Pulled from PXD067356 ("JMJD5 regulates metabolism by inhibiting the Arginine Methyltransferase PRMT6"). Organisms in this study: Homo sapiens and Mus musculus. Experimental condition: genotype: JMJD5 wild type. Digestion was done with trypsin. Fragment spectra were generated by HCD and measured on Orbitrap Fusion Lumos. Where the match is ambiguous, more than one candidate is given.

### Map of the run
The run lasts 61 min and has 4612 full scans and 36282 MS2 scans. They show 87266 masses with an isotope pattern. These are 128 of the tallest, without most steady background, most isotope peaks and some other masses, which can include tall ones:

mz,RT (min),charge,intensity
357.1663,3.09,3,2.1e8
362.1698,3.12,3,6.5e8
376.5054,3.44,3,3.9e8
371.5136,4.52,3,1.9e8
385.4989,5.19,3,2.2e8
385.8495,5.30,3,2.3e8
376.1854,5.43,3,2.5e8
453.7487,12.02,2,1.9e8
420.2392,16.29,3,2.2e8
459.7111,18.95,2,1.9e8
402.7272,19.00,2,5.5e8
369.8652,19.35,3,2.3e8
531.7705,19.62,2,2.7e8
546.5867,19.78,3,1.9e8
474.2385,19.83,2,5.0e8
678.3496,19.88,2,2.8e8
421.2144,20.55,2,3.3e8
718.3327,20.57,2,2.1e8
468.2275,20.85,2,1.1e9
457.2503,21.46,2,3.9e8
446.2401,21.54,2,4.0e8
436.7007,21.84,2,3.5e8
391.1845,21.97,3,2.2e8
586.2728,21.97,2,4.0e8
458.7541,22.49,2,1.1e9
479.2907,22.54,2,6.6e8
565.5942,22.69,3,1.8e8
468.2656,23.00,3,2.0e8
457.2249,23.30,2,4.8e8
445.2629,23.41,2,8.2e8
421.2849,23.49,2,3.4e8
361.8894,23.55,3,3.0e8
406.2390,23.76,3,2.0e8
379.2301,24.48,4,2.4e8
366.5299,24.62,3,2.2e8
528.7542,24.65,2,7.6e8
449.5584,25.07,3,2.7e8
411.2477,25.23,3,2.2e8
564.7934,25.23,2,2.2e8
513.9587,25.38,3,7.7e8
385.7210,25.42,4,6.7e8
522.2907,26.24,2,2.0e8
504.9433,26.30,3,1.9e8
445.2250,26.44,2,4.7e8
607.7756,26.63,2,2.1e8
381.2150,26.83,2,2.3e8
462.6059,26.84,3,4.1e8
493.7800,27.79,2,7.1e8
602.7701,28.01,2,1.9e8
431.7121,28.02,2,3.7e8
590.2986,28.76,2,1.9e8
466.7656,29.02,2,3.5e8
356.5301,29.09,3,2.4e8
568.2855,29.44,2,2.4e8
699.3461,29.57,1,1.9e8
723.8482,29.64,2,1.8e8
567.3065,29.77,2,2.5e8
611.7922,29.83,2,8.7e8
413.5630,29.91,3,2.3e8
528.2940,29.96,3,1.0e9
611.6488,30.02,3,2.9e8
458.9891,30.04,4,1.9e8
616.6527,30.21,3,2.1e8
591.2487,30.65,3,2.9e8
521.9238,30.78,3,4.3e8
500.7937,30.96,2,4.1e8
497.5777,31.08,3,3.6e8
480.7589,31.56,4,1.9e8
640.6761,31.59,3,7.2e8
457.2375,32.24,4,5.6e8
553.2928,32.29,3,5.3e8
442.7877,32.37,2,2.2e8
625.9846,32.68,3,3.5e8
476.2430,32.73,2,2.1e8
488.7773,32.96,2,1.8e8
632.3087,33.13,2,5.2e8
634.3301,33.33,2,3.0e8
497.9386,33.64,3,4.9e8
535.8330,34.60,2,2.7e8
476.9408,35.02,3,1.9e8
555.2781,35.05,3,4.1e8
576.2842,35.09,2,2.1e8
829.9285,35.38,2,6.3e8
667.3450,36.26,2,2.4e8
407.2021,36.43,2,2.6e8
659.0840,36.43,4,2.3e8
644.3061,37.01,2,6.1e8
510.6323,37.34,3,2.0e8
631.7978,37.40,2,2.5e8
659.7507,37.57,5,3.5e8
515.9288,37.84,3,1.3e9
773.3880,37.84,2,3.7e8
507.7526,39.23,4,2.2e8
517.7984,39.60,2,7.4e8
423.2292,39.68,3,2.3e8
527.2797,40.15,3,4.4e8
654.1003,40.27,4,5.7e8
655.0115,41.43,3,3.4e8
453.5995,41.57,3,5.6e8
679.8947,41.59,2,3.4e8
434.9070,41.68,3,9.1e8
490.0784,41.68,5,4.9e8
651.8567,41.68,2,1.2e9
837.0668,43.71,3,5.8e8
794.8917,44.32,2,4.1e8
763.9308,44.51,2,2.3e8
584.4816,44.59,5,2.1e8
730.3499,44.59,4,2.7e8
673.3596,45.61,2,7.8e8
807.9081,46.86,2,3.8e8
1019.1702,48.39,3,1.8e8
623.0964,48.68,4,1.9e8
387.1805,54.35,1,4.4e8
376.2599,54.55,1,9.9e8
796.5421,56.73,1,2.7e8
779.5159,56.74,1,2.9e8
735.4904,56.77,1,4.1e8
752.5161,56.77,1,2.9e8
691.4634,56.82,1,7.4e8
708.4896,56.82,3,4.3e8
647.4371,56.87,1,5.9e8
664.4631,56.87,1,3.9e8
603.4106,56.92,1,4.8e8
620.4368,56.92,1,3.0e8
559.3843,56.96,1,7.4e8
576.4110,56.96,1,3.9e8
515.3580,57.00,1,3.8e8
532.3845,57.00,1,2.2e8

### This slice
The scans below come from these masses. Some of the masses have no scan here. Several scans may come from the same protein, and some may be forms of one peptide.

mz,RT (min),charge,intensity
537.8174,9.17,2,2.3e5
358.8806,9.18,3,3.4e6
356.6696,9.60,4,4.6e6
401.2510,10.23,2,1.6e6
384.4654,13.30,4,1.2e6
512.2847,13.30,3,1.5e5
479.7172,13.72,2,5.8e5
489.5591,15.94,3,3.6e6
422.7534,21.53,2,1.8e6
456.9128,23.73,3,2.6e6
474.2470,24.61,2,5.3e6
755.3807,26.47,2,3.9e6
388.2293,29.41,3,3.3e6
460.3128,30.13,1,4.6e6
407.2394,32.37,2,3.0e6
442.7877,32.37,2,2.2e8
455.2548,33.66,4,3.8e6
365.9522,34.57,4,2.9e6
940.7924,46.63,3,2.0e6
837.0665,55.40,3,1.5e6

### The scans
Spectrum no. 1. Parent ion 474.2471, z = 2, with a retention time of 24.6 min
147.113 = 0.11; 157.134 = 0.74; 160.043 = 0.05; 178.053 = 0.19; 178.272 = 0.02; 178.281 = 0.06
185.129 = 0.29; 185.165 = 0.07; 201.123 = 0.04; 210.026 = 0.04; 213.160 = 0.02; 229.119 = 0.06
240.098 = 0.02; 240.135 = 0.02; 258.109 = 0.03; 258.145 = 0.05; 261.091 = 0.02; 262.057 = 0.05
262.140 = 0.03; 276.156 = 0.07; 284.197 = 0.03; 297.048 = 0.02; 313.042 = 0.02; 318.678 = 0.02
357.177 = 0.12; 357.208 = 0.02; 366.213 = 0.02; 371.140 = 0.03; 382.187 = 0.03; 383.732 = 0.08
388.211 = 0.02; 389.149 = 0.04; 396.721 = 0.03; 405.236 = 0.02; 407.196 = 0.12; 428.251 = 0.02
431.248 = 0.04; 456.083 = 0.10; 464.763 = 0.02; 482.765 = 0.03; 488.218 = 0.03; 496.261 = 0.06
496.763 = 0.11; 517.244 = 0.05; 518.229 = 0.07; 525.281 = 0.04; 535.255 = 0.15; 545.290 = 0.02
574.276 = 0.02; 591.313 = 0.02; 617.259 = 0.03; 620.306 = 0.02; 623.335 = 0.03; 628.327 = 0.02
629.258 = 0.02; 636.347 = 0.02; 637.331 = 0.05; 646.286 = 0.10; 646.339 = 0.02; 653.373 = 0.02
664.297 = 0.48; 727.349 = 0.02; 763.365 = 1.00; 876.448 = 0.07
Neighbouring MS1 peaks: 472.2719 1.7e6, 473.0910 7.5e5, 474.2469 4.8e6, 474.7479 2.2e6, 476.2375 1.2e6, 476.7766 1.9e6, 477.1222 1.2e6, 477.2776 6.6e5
Leading candidate: ALVEQMEK [99%]
Peak labels: {"y6": 763.365, "a2": 157.134, "y5": 664.297, "b2": 185.129, "y4": 535.255, "VEQ internal": 357.177, "y3": 407.196, "y1": 147.113, "y5-H2O": 646.286, "y4-NH3": 518.229, "LV-CO internal": 185.165, "y2": 276.156, "y7": 876.448, "VE internal": 229.119, "y4-H2O": 517.244, "y2-H2O": 258.145, "VE-CO internal": 201.123, "EQM internal": 389.149, "y6^2": 382.187, "b3": 284.197, "VEQM internal": 488.218, "EQM-H2O internal": 371.140, "EQ internal": 258.109, "ME internal": 261.091, "LV internal": 213.160, "EQ-H2O internal": 240.098}

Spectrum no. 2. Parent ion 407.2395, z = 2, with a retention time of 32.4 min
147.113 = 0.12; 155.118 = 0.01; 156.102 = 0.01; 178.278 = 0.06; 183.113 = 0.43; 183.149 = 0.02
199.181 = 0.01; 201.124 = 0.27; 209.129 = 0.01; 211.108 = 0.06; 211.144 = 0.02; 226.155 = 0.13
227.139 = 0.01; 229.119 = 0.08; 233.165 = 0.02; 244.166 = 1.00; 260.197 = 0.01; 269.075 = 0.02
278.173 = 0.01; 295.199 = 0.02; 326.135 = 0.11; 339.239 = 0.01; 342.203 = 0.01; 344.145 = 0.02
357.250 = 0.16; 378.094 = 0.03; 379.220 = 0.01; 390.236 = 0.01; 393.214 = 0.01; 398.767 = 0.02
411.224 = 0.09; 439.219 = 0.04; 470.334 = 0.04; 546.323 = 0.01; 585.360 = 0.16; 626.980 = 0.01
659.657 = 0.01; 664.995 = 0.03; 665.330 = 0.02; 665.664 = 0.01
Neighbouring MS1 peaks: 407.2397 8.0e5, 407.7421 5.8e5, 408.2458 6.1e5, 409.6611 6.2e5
Leading candidate: EVDLIPK [99%]
Peak labels: {"y2": 244.166, "a2": 201.124, "y3": 357.250, "y5": 585.360, "y2-H2O": 226.155, "y1": 147.113, "b3-H2O": 326.135, "b2": 229.119, "b2-H2O": 211.108, "b4-H2O": 439.219, "y4": 470.334, "b3": 344.145, "IP internal": 211.144, "IP-CO internal": 183.149, "y3-H2O": 339.239, "y2-NH3": 227.139, "DLI internal": 342.203}

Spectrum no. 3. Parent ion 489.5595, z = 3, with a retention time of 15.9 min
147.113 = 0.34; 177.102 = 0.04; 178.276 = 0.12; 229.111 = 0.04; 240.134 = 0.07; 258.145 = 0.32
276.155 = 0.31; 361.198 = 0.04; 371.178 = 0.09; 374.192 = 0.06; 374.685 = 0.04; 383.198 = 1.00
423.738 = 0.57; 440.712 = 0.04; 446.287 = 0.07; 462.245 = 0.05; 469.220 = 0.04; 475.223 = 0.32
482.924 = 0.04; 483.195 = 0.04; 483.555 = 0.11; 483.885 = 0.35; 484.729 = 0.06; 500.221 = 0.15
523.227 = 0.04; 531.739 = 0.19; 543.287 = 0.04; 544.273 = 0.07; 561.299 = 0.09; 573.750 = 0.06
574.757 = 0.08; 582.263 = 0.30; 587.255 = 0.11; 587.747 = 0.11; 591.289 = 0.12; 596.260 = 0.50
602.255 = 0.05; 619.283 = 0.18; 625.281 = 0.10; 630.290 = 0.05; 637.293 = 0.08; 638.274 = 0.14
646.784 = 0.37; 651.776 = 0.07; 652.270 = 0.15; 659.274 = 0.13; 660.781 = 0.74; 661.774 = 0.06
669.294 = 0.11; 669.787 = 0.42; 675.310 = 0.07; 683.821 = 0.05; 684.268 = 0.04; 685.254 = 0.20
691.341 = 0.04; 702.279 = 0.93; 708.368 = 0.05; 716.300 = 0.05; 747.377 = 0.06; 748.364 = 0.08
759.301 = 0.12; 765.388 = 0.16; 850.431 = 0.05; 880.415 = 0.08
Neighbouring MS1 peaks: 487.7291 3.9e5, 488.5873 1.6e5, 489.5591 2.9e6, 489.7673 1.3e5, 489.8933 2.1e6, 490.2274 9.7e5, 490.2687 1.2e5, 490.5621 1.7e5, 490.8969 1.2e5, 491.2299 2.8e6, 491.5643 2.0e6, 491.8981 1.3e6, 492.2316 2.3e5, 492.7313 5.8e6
Leading candidate: [Carbamyl]-GNRESDGFREEK [90%]
Peak labels: {"y6^2": 383.198, "b6": 702.279, "b11^2": 660.781, "b10^2": 596.260, "prec-NH3^3": 483.885, "y1": 147.113, "y2-H2O": 258.145, "y8-H2O^2": 475.223, "y2": 276.155, "b6-NH3": 685.254, "b9^2": 531.739, "y6": 765.388, "b4": 500.221, "b11-NH3^2": 652.270, "b7": 759.301, "b10-NH3^2": 587.747, "prec-H2O^3": 483.555, "b5": 587.255, "b3": 371.178, "y4": 561.299, "y7": 880.415, "y6-NH3": 748.364, "y4-NH3": 544.273, "b11-H2O^2": 651.776, "y11-NH3^2": 675.310, "y6-H2O^2": 374.192, "y6-H2O": 747.377, "y5": 708.368, "y11^2": 683.821, "y6-NH3^2": 374.685, "y4-H2O": 543.287, "b9-NH3^2": 523.227, "GFR internal": 361.198, "y7^2": 440.712, "y5-NH3": 691.341, "b4-NH3": 483.195, "b6-H2O": 684.268}

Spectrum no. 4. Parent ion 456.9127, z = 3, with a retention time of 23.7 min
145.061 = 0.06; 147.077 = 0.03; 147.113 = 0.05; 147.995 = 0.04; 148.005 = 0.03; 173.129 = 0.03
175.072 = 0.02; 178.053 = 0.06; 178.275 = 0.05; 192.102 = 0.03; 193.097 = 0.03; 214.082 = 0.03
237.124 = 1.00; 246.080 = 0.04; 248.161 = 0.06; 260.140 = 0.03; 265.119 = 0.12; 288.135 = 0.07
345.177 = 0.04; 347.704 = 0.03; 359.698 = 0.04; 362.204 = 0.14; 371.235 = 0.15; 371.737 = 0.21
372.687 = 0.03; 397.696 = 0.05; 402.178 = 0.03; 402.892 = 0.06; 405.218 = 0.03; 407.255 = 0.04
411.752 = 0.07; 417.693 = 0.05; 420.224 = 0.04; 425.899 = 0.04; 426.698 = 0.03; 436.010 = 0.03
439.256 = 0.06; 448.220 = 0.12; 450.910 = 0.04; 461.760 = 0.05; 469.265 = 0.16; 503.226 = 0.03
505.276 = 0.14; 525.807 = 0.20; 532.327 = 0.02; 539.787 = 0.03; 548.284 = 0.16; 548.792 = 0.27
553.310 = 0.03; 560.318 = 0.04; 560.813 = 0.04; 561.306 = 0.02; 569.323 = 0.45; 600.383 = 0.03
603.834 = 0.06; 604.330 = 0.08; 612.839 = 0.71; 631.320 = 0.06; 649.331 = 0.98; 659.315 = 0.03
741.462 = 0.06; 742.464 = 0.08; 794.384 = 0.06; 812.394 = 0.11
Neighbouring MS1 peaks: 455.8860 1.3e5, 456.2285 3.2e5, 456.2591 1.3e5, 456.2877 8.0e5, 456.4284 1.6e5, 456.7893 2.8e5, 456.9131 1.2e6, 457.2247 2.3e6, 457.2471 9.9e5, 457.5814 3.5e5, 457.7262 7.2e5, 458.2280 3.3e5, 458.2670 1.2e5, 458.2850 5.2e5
Leading candidate: GSSSLDRLYSRK [99%]
Peak labels: {"y10^2": 612.839, "y9^2": 569.323, "y8^2": 525.807, "y7^2": 469.265, "y10-NH3^2": 604.330, "y6^2": 411.752, "b2": 145.061, "y10-H2O^2": 603.834, "y1": 147.113, "y9-H2O^2": 560.318, "y9-NH3^2": 560.813, "prec-H2O^3": 450.910, "b3-H2O": 214.082, "y4": 553.310}
Probable second peptide in the scan: TYTWNTK (2+), giving y2 248.161, b2 265.119, y3 362.204, y4 548.284, y5 649.331, y6 812.394

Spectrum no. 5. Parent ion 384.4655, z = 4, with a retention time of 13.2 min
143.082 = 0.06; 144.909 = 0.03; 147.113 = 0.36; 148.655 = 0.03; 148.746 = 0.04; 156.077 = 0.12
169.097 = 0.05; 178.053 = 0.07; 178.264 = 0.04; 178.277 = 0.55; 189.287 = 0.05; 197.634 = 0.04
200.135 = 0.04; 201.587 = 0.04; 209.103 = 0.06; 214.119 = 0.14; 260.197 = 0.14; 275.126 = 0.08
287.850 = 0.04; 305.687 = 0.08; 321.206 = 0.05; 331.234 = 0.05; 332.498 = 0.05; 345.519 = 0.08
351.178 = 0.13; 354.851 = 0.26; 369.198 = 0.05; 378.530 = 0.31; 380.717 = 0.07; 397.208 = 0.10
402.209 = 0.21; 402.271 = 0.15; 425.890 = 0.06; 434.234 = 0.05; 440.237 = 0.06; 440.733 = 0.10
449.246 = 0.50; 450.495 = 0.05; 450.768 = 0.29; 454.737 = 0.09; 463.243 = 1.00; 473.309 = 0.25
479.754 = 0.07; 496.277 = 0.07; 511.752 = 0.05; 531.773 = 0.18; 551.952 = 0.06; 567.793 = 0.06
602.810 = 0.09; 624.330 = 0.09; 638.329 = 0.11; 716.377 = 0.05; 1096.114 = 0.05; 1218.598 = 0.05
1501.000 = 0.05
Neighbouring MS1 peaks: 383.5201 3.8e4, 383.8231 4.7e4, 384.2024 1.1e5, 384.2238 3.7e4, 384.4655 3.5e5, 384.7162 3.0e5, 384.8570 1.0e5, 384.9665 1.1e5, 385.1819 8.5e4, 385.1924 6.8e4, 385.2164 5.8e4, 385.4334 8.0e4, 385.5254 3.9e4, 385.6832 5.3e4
Leading candidate: RVGRTMSHHAAALK [90%]
Peak labels: {"b8^2": 463.243, "y1": 147.113, "b10^3": 378.530, "b9^3": 354.851, "y5": 473.309, "b11^3": 402.209, "b9^2": 531.773, "y4": 402.271, "AAA internal": 214.119, "y2": 260.197, "HAAA internal": 351.178, "b12^2": 638.329, "b11^2": 602.810, "HH internal": 275.126, "y6^2": 305.687, "AA internal": 143.082, "b12^3": 425.890, "HA internal": 209.103, "y3": 331.234}

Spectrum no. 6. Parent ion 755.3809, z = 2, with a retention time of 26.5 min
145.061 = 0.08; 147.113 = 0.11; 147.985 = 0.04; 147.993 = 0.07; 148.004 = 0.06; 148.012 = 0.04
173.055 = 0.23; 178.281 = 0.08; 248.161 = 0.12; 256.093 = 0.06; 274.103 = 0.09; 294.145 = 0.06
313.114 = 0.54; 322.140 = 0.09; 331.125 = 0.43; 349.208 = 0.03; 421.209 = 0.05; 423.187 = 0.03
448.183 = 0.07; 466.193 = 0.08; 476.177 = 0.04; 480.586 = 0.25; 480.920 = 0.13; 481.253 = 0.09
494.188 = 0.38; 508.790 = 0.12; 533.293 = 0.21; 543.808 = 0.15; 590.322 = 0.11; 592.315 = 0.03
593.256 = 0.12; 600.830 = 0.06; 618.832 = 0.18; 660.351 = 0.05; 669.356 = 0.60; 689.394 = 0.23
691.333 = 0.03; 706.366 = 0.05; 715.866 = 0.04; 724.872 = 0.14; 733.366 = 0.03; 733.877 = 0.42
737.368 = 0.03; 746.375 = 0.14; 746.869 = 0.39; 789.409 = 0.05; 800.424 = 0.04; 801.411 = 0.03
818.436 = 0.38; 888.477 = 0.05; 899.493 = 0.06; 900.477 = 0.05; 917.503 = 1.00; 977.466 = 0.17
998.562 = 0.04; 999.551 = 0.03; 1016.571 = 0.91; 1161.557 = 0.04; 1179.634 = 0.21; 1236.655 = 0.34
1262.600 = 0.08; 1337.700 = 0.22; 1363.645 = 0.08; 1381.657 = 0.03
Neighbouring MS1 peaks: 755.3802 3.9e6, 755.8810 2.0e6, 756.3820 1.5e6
Leading candidate: [Carbamyl]-ETGYVVERPSTTK [90%]
Peak labels: {"y8": 917.503, "y9": 1016.571, "y12^2": 669.356, "b3-H2O": 313.114, "b3": 331.125, "prec-NH3^2": 746.869, "y7": 818.436, "b4": 494.188, "y11": 1236.655, "y6": 689.394, "b1": 173.055, "y12": 1337.700, "y10": 1179.634, "y5": 533.293, "y11^2": 618.832, "b8": 977.466, "prec-H2O^2": 746.375, "b5": 593.256, "y2": 248.161, "y9^2": 508.790, "y10^2": 590.322, "y1": 147.113, "b2": 274.103, "TGY internal": 322.140, "a4": 466.193, "a1": 145.061, "b11": 1262.600, "b12": 1363.645, "b2-H2O": 256.093, "y8-H2O": 899.493, "y12-H2O^2": 660.351, "y8-NH3": 900.477, "TGYV internal": 421.209, "y7-H2O": 800.424, "y9-H2O": 998.562, "b4-H2O": 476.177, "b10": 1161.557, "y9-NH3": 999.551, "y7-NH3": 801.411, "y3": 349.208}

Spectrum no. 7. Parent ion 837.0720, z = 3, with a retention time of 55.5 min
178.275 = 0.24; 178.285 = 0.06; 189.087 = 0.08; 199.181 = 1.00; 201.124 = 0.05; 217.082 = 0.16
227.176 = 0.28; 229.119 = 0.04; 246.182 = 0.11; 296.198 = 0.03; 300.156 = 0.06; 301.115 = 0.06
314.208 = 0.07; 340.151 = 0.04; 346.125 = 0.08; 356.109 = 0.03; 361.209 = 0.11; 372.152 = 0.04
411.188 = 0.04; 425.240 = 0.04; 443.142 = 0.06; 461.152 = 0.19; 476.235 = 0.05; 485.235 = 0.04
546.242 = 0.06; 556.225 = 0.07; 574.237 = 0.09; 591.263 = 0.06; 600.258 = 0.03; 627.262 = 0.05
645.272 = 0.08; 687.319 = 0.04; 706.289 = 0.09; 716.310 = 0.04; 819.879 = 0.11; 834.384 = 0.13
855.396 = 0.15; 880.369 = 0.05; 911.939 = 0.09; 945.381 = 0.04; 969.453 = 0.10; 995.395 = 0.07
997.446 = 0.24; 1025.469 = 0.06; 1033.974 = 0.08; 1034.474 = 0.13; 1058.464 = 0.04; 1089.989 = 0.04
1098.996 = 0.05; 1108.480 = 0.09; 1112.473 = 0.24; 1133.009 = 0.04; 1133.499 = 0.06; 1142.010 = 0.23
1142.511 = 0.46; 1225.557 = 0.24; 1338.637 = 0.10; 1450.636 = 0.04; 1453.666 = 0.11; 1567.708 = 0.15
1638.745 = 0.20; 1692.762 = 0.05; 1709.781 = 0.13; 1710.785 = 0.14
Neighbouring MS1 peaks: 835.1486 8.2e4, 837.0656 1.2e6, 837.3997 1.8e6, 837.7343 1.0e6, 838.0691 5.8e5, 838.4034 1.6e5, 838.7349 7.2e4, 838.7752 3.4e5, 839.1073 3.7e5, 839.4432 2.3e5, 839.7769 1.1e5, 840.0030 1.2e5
Leading candidate: no peptide assigned

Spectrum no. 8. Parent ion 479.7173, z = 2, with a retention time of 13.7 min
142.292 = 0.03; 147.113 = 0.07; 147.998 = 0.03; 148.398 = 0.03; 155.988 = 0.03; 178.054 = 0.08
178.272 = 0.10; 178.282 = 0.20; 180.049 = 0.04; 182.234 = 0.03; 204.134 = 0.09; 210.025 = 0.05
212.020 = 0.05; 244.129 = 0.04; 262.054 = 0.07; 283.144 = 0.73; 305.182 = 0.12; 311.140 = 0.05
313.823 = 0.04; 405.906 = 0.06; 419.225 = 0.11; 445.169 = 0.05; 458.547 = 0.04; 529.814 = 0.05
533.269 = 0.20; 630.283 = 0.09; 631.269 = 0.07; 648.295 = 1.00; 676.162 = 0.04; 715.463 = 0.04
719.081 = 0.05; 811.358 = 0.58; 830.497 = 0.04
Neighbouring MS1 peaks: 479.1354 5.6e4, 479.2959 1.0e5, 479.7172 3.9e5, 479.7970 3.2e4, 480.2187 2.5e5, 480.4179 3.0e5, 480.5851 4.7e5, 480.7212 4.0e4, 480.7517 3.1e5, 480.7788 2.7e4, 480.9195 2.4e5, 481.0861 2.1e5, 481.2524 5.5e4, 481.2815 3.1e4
Leading candidate: FYDNNTGK [99%]
Peak labels: {"y6": 648.295, "a2": 283.144, "y7": 811.358, "y5": 533.269, "y3": 305.182, "y4": 419.225, "y2": 204.134, "y6-H2O": 630.283, "y1": 147.113, "y6-NH3": 631.269, "b2": 311.140, "DNNT internal": 445.169}

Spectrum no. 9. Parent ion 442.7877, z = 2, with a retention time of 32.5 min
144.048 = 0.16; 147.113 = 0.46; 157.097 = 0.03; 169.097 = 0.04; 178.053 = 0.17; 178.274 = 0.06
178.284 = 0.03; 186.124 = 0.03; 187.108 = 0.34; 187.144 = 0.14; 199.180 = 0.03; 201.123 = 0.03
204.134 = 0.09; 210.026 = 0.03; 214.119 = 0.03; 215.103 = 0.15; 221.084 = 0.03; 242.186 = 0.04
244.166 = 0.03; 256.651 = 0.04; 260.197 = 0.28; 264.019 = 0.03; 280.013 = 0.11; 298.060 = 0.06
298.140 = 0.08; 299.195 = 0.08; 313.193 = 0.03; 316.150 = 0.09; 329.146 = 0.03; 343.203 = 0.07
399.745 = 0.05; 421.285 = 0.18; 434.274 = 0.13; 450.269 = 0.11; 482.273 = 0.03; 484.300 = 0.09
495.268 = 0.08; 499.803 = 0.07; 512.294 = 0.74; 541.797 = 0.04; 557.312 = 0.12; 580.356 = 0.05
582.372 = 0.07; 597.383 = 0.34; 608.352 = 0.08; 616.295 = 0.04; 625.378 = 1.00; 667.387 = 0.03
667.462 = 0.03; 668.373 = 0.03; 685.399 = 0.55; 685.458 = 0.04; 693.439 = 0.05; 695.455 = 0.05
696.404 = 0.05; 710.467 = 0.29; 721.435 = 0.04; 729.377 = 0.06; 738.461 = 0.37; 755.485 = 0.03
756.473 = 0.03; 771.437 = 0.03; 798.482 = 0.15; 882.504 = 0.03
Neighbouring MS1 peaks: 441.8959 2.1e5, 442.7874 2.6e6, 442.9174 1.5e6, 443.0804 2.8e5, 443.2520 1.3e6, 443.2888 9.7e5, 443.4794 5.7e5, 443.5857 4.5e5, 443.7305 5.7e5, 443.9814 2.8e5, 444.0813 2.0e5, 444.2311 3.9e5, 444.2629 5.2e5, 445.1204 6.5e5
Leading candidate: [Carbamyl]-RLQAIIK [60%] or [Carbamyl]-RIQALLK [20%] or none of these [20%]
These differ only by I and L, which have the same mass.
Peak labels (best match): {"b5": 625.378, "b4": 512.294, "y1": 147.113, "b6": 738.461, "a5": 597.383, "a6": 710.467, "y2": 260.197, "prec-NH3^2": 434.274, "a4": 484.300, "b5-NH3": 608.352, "b4-NH3": 495.268, "b6-NH3": 721.435, "y2-H2O": 242.186, "y6": 685.458, "b4^2": 256.651}

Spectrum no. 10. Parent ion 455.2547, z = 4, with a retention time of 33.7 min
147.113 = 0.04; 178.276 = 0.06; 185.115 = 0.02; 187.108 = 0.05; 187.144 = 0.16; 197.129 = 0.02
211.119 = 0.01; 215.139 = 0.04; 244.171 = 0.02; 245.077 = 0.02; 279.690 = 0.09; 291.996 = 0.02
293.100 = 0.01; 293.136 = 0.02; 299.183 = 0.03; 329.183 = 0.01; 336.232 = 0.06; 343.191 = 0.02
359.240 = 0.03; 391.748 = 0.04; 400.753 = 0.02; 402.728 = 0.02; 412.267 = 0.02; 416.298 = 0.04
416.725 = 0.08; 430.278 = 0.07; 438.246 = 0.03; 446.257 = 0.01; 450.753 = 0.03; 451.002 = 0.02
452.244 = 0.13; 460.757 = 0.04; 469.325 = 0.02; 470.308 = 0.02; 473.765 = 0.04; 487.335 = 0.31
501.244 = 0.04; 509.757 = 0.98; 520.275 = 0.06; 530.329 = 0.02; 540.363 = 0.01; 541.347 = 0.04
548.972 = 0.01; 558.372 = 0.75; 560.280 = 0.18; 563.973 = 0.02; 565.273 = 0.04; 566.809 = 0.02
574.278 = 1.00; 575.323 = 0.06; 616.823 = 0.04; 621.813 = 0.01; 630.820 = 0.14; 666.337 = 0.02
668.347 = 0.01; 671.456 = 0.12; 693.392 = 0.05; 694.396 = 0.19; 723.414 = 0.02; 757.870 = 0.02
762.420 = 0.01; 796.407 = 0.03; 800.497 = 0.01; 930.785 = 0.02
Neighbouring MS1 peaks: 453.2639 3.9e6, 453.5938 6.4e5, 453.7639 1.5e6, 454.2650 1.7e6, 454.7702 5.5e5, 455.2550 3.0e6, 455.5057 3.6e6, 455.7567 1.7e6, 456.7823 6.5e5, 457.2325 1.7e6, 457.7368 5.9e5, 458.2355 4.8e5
Leading candidate: RSRPTSFADELAARIK [99%]
Peak labels: {"b10^2": 574.278, "b9^2": 509.757, "y5": 558.372, "y4": 487.335, "b11^2": 630.820, "b8^2": 452.244, "y6": 671.456, "y5^2": 279.690, "b7^2": 416.725, "b14^3": 520.275, "y6^2": 336.232, "y5-NH3": 541.347, "y1": 147.113, "b9-NH3^2": 501.244, "y7-H2O^2": 391.748, "y3": 416.298, "b10-H2O^2": 565.273, "AAR internal": 299.183, "prec-H2O^4": 450.753, "y4-NH3": 470.308, "b12^2": 666.337, "b6^2": 343.191, "y4^2": 244.171, "prec-NH3^4": 451.002, "LAAR internal": 412.267, "y7^2": 400.753, "y4-H2O": 469.325, "DE internal": 245.077, "b6-NH3": 668.347, "y7": 800.497, "b11-H2O^2": 621.813}

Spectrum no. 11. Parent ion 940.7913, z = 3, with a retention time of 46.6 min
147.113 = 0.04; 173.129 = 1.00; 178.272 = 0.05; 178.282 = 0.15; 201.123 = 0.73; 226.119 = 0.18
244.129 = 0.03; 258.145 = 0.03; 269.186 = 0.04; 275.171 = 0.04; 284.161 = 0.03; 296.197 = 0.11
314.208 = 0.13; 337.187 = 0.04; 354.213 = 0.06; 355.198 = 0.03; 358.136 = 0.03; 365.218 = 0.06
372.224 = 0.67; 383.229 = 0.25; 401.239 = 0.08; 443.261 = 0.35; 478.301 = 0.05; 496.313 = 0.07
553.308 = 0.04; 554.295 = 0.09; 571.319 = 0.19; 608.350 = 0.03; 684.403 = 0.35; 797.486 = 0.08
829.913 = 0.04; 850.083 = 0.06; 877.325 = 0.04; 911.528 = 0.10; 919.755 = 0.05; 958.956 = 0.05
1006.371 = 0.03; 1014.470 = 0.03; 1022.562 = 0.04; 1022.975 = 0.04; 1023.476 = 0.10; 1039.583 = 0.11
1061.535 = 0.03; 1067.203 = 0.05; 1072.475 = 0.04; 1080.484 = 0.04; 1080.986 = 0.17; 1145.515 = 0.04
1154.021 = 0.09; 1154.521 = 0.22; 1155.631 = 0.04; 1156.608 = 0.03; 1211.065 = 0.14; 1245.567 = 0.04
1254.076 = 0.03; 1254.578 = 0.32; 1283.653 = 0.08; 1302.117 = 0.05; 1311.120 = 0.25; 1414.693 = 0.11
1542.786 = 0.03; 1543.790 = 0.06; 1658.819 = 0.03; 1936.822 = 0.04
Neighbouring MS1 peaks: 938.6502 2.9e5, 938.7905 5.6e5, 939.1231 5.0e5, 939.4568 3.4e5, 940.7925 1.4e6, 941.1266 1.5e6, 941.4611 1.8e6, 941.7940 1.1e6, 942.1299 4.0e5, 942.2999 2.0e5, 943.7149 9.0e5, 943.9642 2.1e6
Leading candidate: TVLSLFDEEEDKMEDQNIIQAPQK [99%]
Peak labels: {"a2": 173.129, "b2": 201.123, "y3": 372.224, "y6": 684.403, "y4": 443.261, "b4-H2O": 383.229, "y19^2 isotope": 1154.521, "y5": 571.319, "PQ internal": 226.119, "b3": 314.208, "y12": 1414.693, "b3-H2O": 296.197, "y9": 1039.583, "y8": 911.528, "y19^2": 1154.021, "y5-NH3": 554.295, "b4": 401.239, "y7": 797.486, "y11": 1283.653, "b5-H2O": 496.313, "y3-H2O": 354.213, "y22-NH3^2": 1302.117, "y18^2": 1080.484, "y21-NH3^2": 1245.567, "y9-NH3": 1022.562, "y1": 147.113, "y2": 275.171, "y17^2": 1022.975, "y17-NH3^2": 1014.470, "DK internal": 244.129, "y21^2": 1254.076, "DQN internal": 358.136, "y3-NH3": 355.198, "y2-NH3": 258.145, "y13": 1542.786}

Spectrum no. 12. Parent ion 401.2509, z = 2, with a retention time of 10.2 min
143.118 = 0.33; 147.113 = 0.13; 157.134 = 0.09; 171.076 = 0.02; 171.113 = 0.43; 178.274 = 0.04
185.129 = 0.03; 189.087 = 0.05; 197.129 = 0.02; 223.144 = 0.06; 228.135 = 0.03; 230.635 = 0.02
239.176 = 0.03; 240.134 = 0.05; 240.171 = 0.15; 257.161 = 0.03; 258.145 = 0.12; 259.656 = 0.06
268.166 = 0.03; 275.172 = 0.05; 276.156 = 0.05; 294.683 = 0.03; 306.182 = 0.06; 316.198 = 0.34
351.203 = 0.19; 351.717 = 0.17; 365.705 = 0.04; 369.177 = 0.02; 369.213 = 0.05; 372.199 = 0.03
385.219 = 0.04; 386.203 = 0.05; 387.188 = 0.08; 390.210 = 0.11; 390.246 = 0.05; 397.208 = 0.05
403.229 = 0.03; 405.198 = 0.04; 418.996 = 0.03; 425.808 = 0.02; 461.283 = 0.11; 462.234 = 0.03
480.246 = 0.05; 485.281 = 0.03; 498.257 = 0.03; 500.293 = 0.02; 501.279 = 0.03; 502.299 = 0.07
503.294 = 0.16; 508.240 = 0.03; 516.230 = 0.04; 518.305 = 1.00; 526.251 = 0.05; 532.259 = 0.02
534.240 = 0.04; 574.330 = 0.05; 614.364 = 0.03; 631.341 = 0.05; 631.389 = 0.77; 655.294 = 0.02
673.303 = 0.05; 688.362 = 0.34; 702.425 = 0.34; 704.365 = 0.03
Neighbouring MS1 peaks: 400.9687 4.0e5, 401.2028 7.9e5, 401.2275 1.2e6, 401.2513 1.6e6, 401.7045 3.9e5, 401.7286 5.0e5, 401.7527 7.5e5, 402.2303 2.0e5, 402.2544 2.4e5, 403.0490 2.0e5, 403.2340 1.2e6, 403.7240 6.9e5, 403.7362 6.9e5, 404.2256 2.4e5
Leading candidate: VALGASRK [50%] or VAIGASRK [50%]
These differ only by I and L, which have the same mass.
Peak labels (best match): {"y5": 518.305, "y6": 631.389, "b2": 171.113, "y6^2": 316.198, "y7": 702.425, "a2": 143.118, "y7^2": 351.717, "y1": 147.113, "y4": 461.283, "AL-CO internal": 157.134, "y5^2": 259.656, "y3": 390.246, "y6-NH3": 614.364, "AL internal": 185.129, "y5-NH3": 501.279, "GASR internal": 372.199, "y5-H2O": 500.293}

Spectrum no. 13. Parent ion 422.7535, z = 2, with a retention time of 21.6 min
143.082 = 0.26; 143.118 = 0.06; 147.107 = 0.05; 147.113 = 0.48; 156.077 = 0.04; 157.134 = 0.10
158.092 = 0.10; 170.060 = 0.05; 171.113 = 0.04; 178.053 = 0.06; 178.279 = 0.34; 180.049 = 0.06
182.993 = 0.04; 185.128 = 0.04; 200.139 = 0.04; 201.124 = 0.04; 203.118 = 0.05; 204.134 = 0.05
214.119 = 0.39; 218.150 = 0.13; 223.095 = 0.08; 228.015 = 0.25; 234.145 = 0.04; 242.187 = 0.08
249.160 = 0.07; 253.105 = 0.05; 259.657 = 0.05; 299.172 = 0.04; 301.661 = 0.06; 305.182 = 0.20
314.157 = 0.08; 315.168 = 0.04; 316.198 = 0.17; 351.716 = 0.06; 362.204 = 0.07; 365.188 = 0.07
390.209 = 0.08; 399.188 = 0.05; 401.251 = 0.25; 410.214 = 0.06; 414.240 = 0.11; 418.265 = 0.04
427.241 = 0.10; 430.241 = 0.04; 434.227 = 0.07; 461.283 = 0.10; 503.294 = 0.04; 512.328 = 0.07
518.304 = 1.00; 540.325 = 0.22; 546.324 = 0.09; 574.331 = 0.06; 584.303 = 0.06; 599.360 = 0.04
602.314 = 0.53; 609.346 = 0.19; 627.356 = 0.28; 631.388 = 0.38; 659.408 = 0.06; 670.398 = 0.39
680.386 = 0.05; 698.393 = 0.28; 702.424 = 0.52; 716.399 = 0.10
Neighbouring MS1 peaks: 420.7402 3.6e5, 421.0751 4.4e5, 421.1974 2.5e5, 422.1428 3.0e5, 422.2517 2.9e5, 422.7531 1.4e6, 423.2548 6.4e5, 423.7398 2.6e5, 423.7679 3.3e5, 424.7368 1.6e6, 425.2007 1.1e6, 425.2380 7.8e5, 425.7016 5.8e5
Leading candidate: [Carbamyl]-VALGASRK [60%] or [Carbamyl]-VAIGASRK [25%] or none of these [15%]
These differ only by I and L, which have the same mass.
Peak labels (best match): {"y5": 518.304, "y7": 702.424, "y1": 147.113, "a7": 670.398, "b2": 214.119, "y6": 631.388, "b7": 698.393, "b1": 143.082, "y6^2": 316.198, "prec-NH3^2": 414.240, "y4": 461.283, "AL-CO internal": 157.134, "y7^2": 351.716, "LG-CO internal": 143.118, "b7-H2O": 680.386, "y5^2": 259.657, "LG internal": 171.113, "AL internal": 185.128}

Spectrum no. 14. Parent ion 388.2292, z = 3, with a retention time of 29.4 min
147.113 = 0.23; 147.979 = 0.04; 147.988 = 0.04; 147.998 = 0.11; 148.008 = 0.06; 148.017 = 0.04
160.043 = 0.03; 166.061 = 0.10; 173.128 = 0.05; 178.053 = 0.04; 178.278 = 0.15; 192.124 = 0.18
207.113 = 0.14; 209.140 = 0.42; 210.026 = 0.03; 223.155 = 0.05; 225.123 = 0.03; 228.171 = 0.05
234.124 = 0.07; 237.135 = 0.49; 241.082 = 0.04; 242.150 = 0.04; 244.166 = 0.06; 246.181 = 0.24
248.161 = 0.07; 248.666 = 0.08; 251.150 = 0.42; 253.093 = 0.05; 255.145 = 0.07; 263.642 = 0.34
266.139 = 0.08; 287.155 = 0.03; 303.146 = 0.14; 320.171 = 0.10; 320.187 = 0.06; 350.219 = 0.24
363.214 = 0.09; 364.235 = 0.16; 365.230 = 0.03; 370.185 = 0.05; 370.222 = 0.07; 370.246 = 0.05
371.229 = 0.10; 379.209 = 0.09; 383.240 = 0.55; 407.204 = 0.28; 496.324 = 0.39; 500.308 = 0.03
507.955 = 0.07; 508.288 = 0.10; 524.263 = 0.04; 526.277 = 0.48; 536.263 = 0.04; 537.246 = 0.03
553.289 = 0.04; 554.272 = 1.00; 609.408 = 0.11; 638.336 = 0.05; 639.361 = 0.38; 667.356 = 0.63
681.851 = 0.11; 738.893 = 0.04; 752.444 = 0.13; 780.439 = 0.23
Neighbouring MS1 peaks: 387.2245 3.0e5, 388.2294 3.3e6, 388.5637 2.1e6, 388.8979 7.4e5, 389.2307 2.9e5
Leading candidate: YRSFLIHVK [99%]
Peak labels: {"b4": 554.272, "b5": 667.356, "y3": 383.240, "HV internal": 237.135, "a4": 526.277, "HV-CO internal": 209.140, "IH internal": 251.150, "y4": 496.324, "a5": 639.361, "b3": 407.204, "y2": 246.181, "IHV internal": 350.219, "y1": 147.113, "b6": 780.439, "y3^2": 192.124, "LIH internal": 364.235, "b2-NH3": 303.146, "a6": 752.444, "y5": 609.408, "b2": 320.171, "a3": 379.209, "y4^2": 248.666, "IH-CO internal": 223.155, "y2-H2O": 228.171, "b4-H2O": 536.263, "y8^2": 500.308, "y3-H2O": 365.230, "b4-NH3": 537.246}

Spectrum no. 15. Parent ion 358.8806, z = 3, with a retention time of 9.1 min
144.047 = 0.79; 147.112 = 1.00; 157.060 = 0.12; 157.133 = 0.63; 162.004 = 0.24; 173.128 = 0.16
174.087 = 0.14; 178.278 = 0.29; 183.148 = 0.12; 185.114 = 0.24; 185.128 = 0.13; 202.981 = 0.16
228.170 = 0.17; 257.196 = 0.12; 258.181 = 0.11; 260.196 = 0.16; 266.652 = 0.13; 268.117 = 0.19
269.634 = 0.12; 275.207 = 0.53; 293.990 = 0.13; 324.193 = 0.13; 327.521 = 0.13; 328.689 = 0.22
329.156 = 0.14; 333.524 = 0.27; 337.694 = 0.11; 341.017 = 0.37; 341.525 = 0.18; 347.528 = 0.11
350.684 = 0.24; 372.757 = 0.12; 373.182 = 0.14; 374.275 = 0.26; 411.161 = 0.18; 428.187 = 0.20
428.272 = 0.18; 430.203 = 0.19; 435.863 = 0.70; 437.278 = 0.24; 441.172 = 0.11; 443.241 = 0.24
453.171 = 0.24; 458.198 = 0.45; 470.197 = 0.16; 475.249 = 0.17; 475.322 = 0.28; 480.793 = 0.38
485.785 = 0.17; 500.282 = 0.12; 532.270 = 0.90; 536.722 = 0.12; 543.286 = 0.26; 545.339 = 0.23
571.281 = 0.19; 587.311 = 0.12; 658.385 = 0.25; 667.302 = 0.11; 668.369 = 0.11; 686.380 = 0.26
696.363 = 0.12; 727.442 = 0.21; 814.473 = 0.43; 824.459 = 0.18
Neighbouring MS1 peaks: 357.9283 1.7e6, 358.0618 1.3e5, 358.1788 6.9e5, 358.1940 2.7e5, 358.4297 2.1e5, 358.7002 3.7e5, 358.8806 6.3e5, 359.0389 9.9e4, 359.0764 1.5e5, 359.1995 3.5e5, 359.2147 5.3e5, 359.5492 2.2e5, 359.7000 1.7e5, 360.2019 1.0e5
Leading candidate: NSERITVKK [99%]
Peak labels: {"y1": 147.112, "y2": 275.207, "y8^2": 480.793, "y4": 475.322, "y3": 374.275, "y7^2": 437.278, "y7-H2O^2": 428.272, "b4-NH3": 470.197, "a2": 174.087, "SER internal": 373.182, "ERIT internal": 500.282, "y2-H2O": 257.196, "y6^2": 372.757, "y2-NH3": 258.181}

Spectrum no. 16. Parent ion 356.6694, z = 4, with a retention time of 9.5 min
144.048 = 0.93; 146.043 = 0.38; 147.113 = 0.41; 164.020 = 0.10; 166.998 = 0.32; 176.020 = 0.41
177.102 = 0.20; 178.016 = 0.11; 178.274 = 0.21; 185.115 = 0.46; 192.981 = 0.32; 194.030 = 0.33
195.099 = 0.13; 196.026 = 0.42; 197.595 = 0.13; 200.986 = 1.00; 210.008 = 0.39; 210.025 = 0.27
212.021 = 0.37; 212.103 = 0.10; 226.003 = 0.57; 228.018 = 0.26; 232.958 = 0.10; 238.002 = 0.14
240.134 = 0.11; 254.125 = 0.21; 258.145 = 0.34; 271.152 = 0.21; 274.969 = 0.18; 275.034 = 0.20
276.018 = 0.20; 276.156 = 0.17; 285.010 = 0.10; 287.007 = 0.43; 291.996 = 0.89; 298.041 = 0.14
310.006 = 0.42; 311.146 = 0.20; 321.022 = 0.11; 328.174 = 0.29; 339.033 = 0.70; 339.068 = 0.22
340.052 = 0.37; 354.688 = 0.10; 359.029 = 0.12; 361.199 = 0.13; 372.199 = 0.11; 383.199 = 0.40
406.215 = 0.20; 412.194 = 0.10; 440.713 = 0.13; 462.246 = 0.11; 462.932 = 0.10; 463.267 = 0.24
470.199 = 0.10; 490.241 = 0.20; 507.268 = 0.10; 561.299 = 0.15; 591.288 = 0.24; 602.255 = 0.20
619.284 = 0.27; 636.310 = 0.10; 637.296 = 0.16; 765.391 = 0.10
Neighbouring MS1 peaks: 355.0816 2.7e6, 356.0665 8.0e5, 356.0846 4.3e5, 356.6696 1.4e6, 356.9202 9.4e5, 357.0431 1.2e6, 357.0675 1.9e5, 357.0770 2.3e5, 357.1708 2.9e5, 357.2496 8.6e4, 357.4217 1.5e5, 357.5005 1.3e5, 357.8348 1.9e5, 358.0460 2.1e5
Relative to scan 3, this peptide measures about 43.01 Da lighter. The peaks in common include scan 3's y1, y2, y4, y6, y6^2 and y7^2. Moved by the same mass: scan 3's b3 to 328.174.
Leading candidate: GNRESDGFREEK [90%]
Peak labels: {"y1": 147.113, "y6^2": 383.199, "y2-H2O": 258.145, "b3": 328.174, "b3-NH3": 311.146, "y2": 276.156, "y4": 561.299, "y7^2": 440.713, "y5^2": 354.688, "y6": 765.391}

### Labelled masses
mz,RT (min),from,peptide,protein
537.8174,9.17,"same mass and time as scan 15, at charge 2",NSERITVKK,BCLAF1
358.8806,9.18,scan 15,NSERITVKK,BCLAF1
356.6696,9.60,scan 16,GNRESDGFREEK,BCLAF1
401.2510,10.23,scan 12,VALGASRK (I or L uncertain),BIRC6
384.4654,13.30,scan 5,RVGRTMSHHAAALK,BIRC6
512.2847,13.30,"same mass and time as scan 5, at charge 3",RVGRTMSHHAAALK,BIRC6
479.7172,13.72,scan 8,FYDNNTGK,STRN
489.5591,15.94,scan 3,[Carbamyl]-GNRESDGFREEK,BCLAF1
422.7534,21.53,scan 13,[Carbamyl]-VALGASRK (I or L uncertain),BIRC6
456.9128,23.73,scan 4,GSSSLDRLYSRK,BIRC6
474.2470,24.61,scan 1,ALVEQMEK,BIRC6
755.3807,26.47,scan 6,[Carbamyl]-ETGYVVERPSTTK,BCLAF1
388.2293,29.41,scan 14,YRSFLIHVK,BIRC6
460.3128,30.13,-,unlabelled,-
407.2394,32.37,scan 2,EVDLIPK,WASHC2A (or a close relative)
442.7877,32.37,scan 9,[Carbamyl]-RLQAIIK (uncertain),"BIRC6 (or a close relative), if the peptide is right"
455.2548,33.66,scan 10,RSRPTSFADELAARIK,WASHC2A (or a close relative)
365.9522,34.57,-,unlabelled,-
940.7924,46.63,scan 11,TVLSLFDEEEDKMEDQNIIQAPQK,WASHC2A (or a close relative)
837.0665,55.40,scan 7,unlabelled,-

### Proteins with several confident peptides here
- Scans 1, 4, 5, 12, 13 and 14: 5 peptides of Dual E2 ubiquitin-conjugating enzyme/E3 ubiquitin-protein ligase BIRC6 (BIRC6, Q9NR09). These scans cover residues 1217-1225, 1996-2003, 2219-2230, 2251-2258 and 4785-4798 of its 4857 residues. Scan 9 may belong here too.
- Scans 2, 10 and 11: 3 peptides of WASH complex subunit 2A (WASHC2A, Q641Q2). These scans cover residues 126-132, 283-298 and 799-822 of its 1341 residues. Each could also come from a close relative.
- Scans 3, 6, 15 and 16: 3 peptides of Bcl-2-associated transcription factor 1 (BCLAF1, Q9NYF8). These scans cover residues 446-457, 463-475 and 484-492 of its 920 residues.